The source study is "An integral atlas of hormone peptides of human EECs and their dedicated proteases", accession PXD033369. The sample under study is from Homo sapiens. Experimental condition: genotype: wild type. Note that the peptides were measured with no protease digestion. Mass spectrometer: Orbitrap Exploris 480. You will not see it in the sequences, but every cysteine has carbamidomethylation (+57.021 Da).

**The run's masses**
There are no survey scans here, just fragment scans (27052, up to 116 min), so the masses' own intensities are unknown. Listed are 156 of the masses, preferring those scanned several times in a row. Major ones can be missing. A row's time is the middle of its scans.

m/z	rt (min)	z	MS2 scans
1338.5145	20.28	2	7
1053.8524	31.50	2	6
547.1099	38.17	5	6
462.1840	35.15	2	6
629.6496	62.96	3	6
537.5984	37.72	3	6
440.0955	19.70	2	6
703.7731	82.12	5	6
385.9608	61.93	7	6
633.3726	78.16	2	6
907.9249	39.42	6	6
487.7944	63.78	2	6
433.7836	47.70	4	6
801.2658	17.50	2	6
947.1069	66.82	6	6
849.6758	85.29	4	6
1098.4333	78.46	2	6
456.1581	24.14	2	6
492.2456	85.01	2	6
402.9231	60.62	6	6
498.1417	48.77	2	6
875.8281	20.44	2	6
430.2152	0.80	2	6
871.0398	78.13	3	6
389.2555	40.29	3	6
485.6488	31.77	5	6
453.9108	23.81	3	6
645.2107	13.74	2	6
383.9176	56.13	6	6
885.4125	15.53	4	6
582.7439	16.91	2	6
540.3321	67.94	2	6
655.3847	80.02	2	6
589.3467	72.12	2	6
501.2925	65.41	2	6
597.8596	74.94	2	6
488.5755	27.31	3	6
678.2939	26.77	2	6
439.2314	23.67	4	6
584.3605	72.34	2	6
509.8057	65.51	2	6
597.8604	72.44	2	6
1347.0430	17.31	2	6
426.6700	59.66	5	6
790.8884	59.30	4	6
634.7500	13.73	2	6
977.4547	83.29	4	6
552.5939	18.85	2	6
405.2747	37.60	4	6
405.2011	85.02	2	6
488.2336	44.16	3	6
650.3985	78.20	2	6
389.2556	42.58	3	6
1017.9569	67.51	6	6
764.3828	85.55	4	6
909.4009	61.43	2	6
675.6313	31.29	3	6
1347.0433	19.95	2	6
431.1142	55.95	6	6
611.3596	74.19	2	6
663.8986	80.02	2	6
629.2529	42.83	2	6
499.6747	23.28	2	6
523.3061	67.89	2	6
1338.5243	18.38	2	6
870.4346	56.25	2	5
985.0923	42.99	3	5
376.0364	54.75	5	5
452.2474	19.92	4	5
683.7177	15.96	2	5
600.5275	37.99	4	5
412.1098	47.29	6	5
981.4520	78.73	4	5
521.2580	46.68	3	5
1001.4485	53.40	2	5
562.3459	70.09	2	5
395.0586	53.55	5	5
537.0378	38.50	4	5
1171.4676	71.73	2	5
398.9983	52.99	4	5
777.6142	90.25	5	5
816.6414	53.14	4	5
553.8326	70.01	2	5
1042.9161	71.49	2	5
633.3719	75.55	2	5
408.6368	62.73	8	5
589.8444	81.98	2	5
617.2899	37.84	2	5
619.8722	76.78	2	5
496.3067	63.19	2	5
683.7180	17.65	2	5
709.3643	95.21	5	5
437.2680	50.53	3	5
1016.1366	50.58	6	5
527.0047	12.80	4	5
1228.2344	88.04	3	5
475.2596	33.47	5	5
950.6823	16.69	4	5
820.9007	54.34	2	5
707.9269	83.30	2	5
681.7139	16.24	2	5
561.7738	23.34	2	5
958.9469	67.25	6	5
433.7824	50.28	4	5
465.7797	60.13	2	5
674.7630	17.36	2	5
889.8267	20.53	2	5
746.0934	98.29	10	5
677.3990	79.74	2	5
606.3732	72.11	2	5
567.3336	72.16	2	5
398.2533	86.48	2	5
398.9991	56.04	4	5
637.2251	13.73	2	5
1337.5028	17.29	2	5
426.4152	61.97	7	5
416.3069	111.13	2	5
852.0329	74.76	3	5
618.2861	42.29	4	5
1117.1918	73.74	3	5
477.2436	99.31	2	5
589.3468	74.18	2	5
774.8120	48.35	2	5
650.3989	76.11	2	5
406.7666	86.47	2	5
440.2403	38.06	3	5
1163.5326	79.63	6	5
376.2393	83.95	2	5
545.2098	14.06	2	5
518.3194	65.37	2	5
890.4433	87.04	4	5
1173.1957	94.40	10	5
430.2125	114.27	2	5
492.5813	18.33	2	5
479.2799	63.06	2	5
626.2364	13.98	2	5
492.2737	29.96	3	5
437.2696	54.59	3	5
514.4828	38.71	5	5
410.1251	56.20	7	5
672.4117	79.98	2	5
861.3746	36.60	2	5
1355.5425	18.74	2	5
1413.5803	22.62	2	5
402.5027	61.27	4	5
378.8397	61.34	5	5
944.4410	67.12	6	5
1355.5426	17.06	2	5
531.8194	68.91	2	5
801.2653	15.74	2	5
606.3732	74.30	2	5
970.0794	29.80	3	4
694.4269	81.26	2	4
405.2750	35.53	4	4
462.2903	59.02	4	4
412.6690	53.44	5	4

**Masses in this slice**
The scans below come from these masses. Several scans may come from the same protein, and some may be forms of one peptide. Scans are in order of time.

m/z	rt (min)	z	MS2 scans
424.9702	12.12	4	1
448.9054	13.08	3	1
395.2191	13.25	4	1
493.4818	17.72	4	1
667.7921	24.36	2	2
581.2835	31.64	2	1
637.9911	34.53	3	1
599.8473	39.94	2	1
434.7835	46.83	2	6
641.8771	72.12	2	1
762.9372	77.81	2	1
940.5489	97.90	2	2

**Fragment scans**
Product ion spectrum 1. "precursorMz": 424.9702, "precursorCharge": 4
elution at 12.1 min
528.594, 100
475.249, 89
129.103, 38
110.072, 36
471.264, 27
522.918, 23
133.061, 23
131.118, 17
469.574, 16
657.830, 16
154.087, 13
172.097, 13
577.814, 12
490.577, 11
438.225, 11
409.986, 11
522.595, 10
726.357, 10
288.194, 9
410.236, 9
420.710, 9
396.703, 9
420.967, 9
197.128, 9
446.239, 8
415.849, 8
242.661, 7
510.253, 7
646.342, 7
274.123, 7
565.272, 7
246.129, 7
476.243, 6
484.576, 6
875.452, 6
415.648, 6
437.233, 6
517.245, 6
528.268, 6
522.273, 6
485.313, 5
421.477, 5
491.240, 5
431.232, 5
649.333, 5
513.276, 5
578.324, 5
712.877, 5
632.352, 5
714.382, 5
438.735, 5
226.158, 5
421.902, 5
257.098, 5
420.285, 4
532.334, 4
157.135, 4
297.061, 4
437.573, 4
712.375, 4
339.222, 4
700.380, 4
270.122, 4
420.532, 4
Peak labels: y1 133.061 | y2 270.122 | y5 565.272 | y8 875.452 | y8++ 438.225 | y10++ 522.273 | y12+++ 446.239 | y13++ 712.375 | y13+++ 475.249 | y14+++ 528.594 | b2 274.123 | b13++ 714.382 | y10-H2O++ 513.276 | a2 246.129 | precursor-NH3++++ 420.710 | Imm-H 110.072 | y13++ isotope 712.877
Match: LCSHRPAPGRPPTHN (confident, 99%)

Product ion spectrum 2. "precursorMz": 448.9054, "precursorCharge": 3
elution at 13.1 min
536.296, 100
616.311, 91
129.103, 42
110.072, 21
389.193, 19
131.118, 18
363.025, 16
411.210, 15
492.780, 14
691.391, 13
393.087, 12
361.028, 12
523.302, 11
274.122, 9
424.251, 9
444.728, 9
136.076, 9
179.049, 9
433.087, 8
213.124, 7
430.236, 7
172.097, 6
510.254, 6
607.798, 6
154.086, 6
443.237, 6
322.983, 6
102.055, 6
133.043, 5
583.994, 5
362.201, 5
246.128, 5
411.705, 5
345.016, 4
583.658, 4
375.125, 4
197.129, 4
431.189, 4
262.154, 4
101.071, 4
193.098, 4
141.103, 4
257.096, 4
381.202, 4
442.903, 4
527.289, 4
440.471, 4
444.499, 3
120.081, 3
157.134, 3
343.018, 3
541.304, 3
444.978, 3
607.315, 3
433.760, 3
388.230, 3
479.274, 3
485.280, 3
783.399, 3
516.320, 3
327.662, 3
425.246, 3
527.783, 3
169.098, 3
Compared with scan 1, the neutral mass is about 352.16 Da lighter. Recurring here: that scan's b2. Moved by the same mass, divided by the ion's charge: scan 1's y8 to 523.302 (y5 here), y8++ to 262.154 (y5++ here), y13++ to 536.296 (y10++ here), y14+++ to 411.210 (y11+++ here).
Peak labels: y2 213.124 | y5 523.302 | y5++ 262.154 | y7 691.391 | y8++ 424.251 | y9++ 492.780 | y10++ 536.296 | y11++ 616.311 | y11+++ 411.210 | b2 274.122 | b5++ 327.662 | b7++ 411.705 | y10-H2O++ 527.289 | y10-NH3++ 527.783 | y11-NH3++ 607.798 | a2 246.128 | precursor-H2O+++ 442.903 | internal PA-CO 141.103 | internal PA 169.098 | internal SHR 381.202 | internal PAPGR 479.274 | Imm-H 110.072 | Imm-C(cam) 133.043
Match: LCSHRPAPGRPP (confident, 99%)

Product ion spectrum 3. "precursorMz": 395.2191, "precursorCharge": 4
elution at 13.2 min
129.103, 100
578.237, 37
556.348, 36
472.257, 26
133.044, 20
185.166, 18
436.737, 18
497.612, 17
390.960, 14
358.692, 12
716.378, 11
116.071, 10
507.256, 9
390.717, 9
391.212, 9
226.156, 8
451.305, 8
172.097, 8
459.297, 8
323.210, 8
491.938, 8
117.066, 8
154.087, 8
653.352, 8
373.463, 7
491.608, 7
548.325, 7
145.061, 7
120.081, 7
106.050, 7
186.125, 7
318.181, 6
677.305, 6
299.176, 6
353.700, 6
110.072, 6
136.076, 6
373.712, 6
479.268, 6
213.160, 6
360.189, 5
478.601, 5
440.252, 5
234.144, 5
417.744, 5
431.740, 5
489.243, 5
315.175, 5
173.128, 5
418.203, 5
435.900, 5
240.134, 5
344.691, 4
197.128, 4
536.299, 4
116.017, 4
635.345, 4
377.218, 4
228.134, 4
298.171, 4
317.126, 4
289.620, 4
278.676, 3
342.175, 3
Peak labels: y1 106.050 | y2 234.144 | y4 459.297 | y5 556.348 | y5++ 278.676 | y6 716.378 | y6++ 358.692 | y8++ 436.737 | y9++ 472.257 | y9+++ 315.175 | y10++ 536.299 | y12++ 653.352 | y12+++ 435.900 | y13+++ 478.601 | y14+++ 497.612 | y14++++ 373.463 | b2 145.061 | b4 360.189 | b5 507.256 | b6 635.345 | b6++ 318.181 | b7++ 353.700 | b9++ 431.740 | b14+++ 491.608 | b4-H2O 342.175 | b5-H2O 489.243 | b7-H2O++ 344.691 | a2 117.066 | precursor-H2O++++ 390.717 | precursor-NH3++++ 390.960 | internal GK 186.125 | internal PK 226.156 | internal AGV 228.134 | internal GVC 317.126 | internal PPK 323.210 | internal PPKK 451.305 | Imm-F 120.081 | Imm-C(cam) 133.044 | y14++++ isotope 373.712 | precursor-NH3++++ isotope 391.212
Match: SGKSFKAGVCPPKKS (confident, 99%)

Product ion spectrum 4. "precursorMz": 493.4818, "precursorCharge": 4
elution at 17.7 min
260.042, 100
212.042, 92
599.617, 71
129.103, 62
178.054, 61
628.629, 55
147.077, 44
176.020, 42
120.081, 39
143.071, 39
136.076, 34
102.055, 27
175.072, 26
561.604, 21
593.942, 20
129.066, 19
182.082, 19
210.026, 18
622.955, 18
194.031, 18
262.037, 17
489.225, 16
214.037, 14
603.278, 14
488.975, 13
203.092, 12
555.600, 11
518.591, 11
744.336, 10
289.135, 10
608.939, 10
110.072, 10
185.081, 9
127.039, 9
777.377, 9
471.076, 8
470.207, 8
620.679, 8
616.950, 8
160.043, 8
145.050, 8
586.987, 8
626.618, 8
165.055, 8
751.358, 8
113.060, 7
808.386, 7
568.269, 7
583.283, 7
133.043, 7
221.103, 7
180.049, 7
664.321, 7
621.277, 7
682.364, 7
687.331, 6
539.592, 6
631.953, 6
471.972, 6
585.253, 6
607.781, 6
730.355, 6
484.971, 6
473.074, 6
Peak labels: y1 182.082 | y3 470.207 | y5 730.355 | y11++ 777.377 | y11+++ 518.591 | y12+++ 561.604 | y13+++ 599.617 | y14+++ 628.629 | b2 175.072 | b10++ 621.277 | b12++ 751.358 | a2 147.077 | precursor-H2O++++ 488.975 | precursor-NH3++++ 489.225 | Imm-E 102.055 | Imm-H 110.072 | Imm-F 120.081 | Imm-C(cam) 133.043 | Imm-Y 136.076
Match: SSNECNKRQHFLCKY (confident, 99%)

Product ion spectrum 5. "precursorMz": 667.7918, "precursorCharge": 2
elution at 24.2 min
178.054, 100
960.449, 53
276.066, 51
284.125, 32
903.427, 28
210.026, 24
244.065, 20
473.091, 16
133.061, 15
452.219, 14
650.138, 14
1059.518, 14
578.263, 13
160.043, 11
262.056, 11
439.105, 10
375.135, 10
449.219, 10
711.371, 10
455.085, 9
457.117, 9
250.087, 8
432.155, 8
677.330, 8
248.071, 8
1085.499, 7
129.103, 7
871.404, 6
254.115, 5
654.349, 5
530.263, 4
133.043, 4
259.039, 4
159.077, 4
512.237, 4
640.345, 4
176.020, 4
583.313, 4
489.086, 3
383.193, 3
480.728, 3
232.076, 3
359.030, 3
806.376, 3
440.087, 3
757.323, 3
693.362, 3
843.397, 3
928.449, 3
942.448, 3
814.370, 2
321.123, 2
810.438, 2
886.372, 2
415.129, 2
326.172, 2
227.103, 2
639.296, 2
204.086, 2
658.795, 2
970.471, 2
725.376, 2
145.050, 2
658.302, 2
Peak labels: y2 250.087 | y3 321.123 | y4 449.219 | y5 578.263 | y6 677.330 | y7 806.376 | y8 903.427 | y8++ 452.219 | y9 960.449 | y9++ 480.728 | y10 1059.518 | y10++ 530.263 | b2 276.066 | b3 375.135 | b4 432.155 | b7 757.323 | b8 886.372 | b10 1085.499 | y2-H2O 232.076 | a2 248.071 | internal PE 227.103 | internal GPE 284.125 | internal PEV 326.172 | internal VGPE 383.193 | internal PEVEK 583.313 | internal PEVEKA 654.349 | Imm-C(cam) 133.043
Match: DCVGPEVEKACA (confident, 99%)

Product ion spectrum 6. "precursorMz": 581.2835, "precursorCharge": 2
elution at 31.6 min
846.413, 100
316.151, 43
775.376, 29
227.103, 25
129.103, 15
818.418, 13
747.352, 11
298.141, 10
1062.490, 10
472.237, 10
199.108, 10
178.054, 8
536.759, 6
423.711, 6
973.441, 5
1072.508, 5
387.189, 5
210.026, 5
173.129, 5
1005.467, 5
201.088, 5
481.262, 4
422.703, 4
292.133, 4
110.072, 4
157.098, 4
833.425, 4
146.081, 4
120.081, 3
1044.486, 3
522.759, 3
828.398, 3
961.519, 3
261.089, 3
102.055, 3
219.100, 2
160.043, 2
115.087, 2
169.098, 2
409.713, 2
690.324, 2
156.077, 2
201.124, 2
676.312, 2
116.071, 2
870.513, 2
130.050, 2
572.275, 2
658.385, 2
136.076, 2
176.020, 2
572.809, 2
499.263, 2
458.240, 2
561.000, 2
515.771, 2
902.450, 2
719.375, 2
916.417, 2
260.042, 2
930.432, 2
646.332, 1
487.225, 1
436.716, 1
Peak labels: y2 219.100 | y3 316.151 | y4 387.189 | y9 1005.467 | y10 1062.490 | b2 157.098 | b5 499.263 | b6 646.332 | b7 775.376 | b8 846.413 | b8++ 423.711 | b9++ 472.237 | b10 1072.508 | b10++ 536.759 | y2-H2O 201.088 | y3-H2O 298.141 | y8-H2O 930.432 | y10-H2O 1044.486 | b8-H2O 828.398 | a2 129.103 | a8 818.418 | precursor-H2O++ 572.275 | internal AP 169.098 | internal PE-CO 199.108 | internal PE 227.103 | Imm-E 102.055 | Imm-F 120.081
Match: VGGERFEAPEA (confident, 99%)

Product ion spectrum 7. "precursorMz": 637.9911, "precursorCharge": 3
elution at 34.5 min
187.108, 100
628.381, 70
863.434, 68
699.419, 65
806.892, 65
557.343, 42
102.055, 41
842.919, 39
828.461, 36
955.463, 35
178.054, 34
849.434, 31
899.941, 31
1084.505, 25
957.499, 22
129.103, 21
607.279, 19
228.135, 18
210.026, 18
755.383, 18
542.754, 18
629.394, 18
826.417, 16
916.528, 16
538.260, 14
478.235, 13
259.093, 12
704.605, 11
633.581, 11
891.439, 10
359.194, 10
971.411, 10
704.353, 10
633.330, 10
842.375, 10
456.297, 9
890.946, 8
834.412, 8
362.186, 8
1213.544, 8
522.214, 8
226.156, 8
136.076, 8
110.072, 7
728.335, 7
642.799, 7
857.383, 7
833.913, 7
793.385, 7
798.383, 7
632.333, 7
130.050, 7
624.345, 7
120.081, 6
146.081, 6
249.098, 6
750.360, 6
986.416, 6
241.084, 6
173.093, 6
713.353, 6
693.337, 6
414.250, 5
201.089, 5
Peak labels: y2 187.108 | y4 456.297 | y5 557.343 | y6 628.381 | y7 699.419 | y8 828.461 | y9 957.499 | y16++ 842.919 | y17++ 899.941 | b2 228.135 | b7 755.383 | b8 826.417 | b9 955.463 | b9++ 478.235 | b10 1084.505 | b10++ 542.754 | b11 1213.544 | b11++ 607.279 | b12++ 642.799 | b15++ 806.892 | b16++ 863.434 | y16-H2O++ 833.913 | y16-NH3++ 834.412 | b15-NH3++ 798.383 | internal AT 173.093 | internal AE 201.089 | internal EE-H2O 241.084 | internal EE 259.093 | Imm-E 102.055
Match: INANRADAEEEAATRIPA (confident, 99%)

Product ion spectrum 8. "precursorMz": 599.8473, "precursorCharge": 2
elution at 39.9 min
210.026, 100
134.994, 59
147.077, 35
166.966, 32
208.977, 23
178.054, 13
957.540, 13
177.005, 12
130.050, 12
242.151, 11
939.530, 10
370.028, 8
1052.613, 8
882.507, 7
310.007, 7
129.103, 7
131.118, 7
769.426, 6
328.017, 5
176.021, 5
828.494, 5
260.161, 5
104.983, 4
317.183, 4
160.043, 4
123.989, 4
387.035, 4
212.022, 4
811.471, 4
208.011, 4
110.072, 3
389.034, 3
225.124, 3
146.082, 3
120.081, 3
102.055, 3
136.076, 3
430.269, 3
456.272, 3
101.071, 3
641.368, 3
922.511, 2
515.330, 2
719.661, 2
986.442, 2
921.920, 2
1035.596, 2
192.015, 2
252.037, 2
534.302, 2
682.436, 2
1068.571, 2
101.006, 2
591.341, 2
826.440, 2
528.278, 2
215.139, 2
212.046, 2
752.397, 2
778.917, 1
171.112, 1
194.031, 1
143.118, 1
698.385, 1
Peak labels: y1 147.077 | y2 260.161 | y3 317.183 | y4 430.269 | y8 828.494 | y9 957.540 | b2 242.151 | b7 769.426 | b8 882.507 | b9 939.530 | b10 1052.613 | y1-NH3 130.050 | y8-NH3 811.471 | y10-NH3 1068.571 | y10-H2O++ 534.302 | b2-NH3 225.124 | b7-NH3 752.397 | b9-NH3 922.511 | b10-NH3 1035.596 | Imm-Q 101.071 | Imm-E 102.055
Match: LQEGKNVIGLQ (confident, 99%)

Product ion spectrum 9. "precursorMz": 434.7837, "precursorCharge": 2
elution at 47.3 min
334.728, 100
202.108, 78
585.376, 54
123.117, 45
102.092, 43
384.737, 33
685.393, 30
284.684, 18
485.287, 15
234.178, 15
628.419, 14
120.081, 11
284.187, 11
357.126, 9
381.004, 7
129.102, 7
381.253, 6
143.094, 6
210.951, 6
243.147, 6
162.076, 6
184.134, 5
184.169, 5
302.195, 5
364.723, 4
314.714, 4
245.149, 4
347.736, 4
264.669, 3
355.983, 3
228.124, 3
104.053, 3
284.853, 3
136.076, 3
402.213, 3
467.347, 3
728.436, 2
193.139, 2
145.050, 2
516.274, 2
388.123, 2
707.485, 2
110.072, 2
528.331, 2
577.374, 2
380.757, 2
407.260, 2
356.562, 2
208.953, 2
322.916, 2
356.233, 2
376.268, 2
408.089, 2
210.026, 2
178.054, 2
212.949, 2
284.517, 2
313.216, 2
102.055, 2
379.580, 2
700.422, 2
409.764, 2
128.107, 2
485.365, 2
Peak labels: none
Match: unidentified

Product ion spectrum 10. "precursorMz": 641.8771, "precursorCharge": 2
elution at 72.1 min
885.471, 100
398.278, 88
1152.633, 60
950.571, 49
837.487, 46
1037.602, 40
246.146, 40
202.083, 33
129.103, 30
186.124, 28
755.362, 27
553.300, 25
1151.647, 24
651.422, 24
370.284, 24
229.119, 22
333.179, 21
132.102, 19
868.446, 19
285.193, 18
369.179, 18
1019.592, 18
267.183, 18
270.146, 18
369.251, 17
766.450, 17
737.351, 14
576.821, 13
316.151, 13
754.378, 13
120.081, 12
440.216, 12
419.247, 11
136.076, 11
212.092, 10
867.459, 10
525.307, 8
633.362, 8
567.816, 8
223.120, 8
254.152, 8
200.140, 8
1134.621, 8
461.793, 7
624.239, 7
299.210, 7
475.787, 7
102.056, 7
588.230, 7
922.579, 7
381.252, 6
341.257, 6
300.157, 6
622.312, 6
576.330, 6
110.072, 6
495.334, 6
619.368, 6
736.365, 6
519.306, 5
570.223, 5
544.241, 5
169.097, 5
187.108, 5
Peak labels: y1 132.102 | y2 246.146 | y3 333.179 | y9 885.471 | b2 186.124 | b3 285.193 | b4 398.278 | b5 495.334 | b7 651.422 | b8 766.450 | b9 837.487 | b9++ 419.247 | b10 950.571 | b10++ 475.787 | b11 1037.602 | b11++ 519.306 | b12 1151.647 | b12++ 576.330 | y2-NH3 229.119 | y3-NH3 316.151 | y9-H2O 867.459 | y9-NH3 868.446 | b2-NH3 169.097 | b3-H2O 267.183 | b4-NH3 381.252 | b11-H2O 1019.592 | b12-NH3 1134.621 | b12-NH3++ 567.816 | a4 370.284 | a10 922.579 | precursor-NH3++ 633.362 | internal SN 202.083 | internal PGV 254.152 | internal DAL 300.157 | internal KVL 341.257 | internal PGVD 369.179 | internal PGVDA 440.216 | internal PGVDAL 553.300
Match: GKVLPGVDALSNI (confident, 99%)

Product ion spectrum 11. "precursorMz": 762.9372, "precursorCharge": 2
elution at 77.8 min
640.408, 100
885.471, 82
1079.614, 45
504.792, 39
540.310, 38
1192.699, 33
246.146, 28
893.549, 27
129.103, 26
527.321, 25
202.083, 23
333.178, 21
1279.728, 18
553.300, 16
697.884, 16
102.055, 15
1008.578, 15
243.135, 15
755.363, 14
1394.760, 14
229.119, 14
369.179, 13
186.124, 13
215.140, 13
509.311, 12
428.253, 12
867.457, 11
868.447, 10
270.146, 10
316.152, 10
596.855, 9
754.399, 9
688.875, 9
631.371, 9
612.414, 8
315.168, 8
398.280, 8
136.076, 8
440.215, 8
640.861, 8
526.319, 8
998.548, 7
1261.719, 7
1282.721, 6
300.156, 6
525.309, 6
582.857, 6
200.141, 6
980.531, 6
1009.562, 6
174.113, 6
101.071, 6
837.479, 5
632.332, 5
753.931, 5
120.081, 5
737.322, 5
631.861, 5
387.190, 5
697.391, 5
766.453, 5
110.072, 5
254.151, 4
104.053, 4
Compared with scan 10, this peptide measures about 242.12 Da heavier. Recurring here: that scan's y2, y3 and y9. Moved by the same mass: that scan's b2 to 428.253 (b4 here), b3 to 527.321 (b5 here), b4 to 640.408 (b6 here), b7 to 893.549 (b9 here), b8 to 1008.578 (b10 here).
Peak labels: y2 246.146 | y3 333.178 | y6 632.332 | y9 885.471 | y10 998.548 | b2 243.135 | b3 300.156 | b4 428.253 | b5 527.321 | b6 640.408 | b9 893.549 | b10 1008.578 | b10++ 504.792 | b11 1079.614 | b11++ 540.310 | b12 1192.699 | b12++ 596.855 | b13 1279.728 | b14++ 697.391 | y2-NH3 229.119 | y3-H2O 315.168 | y3-NH3 316.152 | y9-H2O 867.457 | y9-NH3 868.447 | y14-NH3 1394.760 | y14-NH3++ 697.884 | b5-H2O 509.311 | b13-H2O 1261.719 | b13-NH3++ 631.861 | b14-NH3++ 688.875 | a2 215.140 | a6 612.414 | precursor-H2O++ 753.931 | internal GK 186.124 | internal SN 202.083 | internal PGV 254.151 | internal PGVD 369.179 | internal DALS 387.190 | internal GKVL 398.280 | internal PGVDA 440.215 | internal PGVDAL 553.300 | Imm-E 102.055
Match: LEGKVLPGVDALSNI (confident, 99%)

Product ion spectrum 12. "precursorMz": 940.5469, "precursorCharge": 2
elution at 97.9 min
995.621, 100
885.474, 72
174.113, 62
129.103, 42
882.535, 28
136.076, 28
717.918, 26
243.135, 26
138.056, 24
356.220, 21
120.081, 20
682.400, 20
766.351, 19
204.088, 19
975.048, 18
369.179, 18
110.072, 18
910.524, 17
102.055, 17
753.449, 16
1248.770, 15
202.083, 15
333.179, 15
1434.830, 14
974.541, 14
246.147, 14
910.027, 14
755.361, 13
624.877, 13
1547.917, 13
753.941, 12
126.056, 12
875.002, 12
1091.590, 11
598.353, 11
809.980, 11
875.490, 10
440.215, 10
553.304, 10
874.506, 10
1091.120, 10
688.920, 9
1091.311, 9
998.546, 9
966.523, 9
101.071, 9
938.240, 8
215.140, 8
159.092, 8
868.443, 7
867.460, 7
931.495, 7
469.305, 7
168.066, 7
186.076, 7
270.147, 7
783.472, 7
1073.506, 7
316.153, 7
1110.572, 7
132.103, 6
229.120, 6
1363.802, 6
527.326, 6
Compared with scan 11, this peptide measures about 355.22 Da heavier. The peaks in common include that scan's b2, y2, y3 and y9. Shifted by that mass: scan 11's b4 to 783.472 (b7 here), b5 to 882.535 (b8 here), b6 to 995.621 (b9 here), b9 to 1248.770 (b12 here), b10 to 1363.802 (b13 here).
Peak labels: y1 132.103 | y2 246.147 | y3 333.179 | y9 885.474 | b2 243.135 | b3 356.220 | b4 469.305 | b5 598.353 | b7 783.472 | b8 882.535 | b9 995.621 | b12 1248.770 | b13 1363.802 | b13++ 682.400 | b14 1434.830 | b14++ 717.918 | b15 1547.917 | b17++ 875.002 | y2-NH3 229.120 | y3-NH3 316.153 | y9-H2O 867.460 | y9-NH3 868.443 | y15-H2O++ 753.941 | y17-NH3++ 875.490 | a2 215.140 | internal SN 202.083 | internal PGVD 369.179 | internal PGVDA 440.215 | internal PGVDAL 553.304 | Imm-E 102.055
Match: LELLEGKVLPGVDALSNI (confident, 99%)

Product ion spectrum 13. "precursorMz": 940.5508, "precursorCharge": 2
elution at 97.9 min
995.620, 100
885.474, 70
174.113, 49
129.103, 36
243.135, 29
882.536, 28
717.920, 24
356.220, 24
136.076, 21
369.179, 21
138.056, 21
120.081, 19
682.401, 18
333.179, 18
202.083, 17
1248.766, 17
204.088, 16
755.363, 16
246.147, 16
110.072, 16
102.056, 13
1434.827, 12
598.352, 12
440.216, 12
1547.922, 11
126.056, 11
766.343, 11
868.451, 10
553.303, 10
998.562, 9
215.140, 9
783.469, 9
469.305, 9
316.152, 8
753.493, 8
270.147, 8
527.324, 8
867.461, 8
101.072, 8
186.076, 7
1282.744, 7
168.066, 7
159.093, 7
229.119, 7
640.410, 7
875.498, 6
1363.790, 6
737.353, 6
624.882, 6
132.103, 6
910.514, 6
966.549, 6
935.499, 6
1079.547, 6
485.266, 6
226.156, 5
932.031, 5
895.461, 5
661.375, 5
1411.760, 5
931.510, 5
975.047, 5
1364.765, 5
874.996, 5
Same precursor as scan 12 and at about the same time. The peaks in common include that scan's b14, b14++, b15, b17++, y1, y2, y3 and y9.
Peak labels: y1 132.103 | y2 246.147 | y3 333.179 | y9 885.474 | y10 998.562 | y13 1282.744 | b2 243.135 | b3 356.220 | b4 469.305 | b5 598.352 | b7 783.469 | b8 882.536 | b9 995.620 | b12 1248.766 | b12++ 624.882 | b13 1363.790 | b13++ 682.401 | b14 1434.827 | b14++ 717.920 | b15 1547.922 | b17++ 874.996 | y2-NH3 229.119 | y3-NH3 316.152 | y9-H2O 867.461 | y9-NH3 868.451 | y17-NH3++ 875.498 | a2 215.140 | precursor-NH3++ 932.031 | internal SN 202.083 | internal PGVD 369.179 | internal PGVDA 440.216 | internal ELLE 485.266 | internal PGVDAL 553.303 | Imm-E 102.056
Match: LELLEGKVLPGVDALSNI (probable, 90%)

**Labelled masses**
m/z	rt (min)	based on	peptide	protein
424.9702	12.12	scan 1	LCSHRPAPGRPPTHN	CANT1
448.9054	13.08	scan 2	LCSHRPAPGRPP	CANT1
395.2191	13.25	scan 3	SGKSFKAGVCPPKKS	SLPI
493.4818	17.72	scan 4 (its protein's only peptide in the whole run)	SSNECNKRQHFLCKY	REG4 (rests on one peptide)
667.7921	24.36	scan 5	DCVGPEVEKACA	PGK1
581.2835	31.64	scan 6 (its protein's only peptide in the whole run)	VGGERFEAPEA	ACTR2 (rests on one peptide)
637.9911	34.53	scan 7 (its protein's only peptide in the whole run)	INANRADAEEEAATRIPA	DYNC1I2 (rests on one peptide)
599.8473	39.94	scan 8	LQEGKNVIGLQ	TAGLN2
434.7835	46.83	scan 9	unknown	-
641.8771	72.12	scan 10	GKVLPGVDALSNI	PGK1
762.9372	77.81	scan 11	LEGKVLPGVDALSNI	PGK1
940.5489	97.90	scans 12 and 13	LELLEGKVLPGVDALSNI	PGK1

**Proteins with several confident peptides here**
- Scans 1 and 2: 2 peptides of Soluble calcium-activated nucleotidase 1 (CANT1, Q8WVQ1). These scans cover residues 59-73 of its 401 residues.
- Scans 5, 10, 11, 12 and 13: 4 peptides of Phosphoglycerate kinase 1 (PGK1, P00558). These scans cover residues 98-109 and 400-417 of its 417 residues.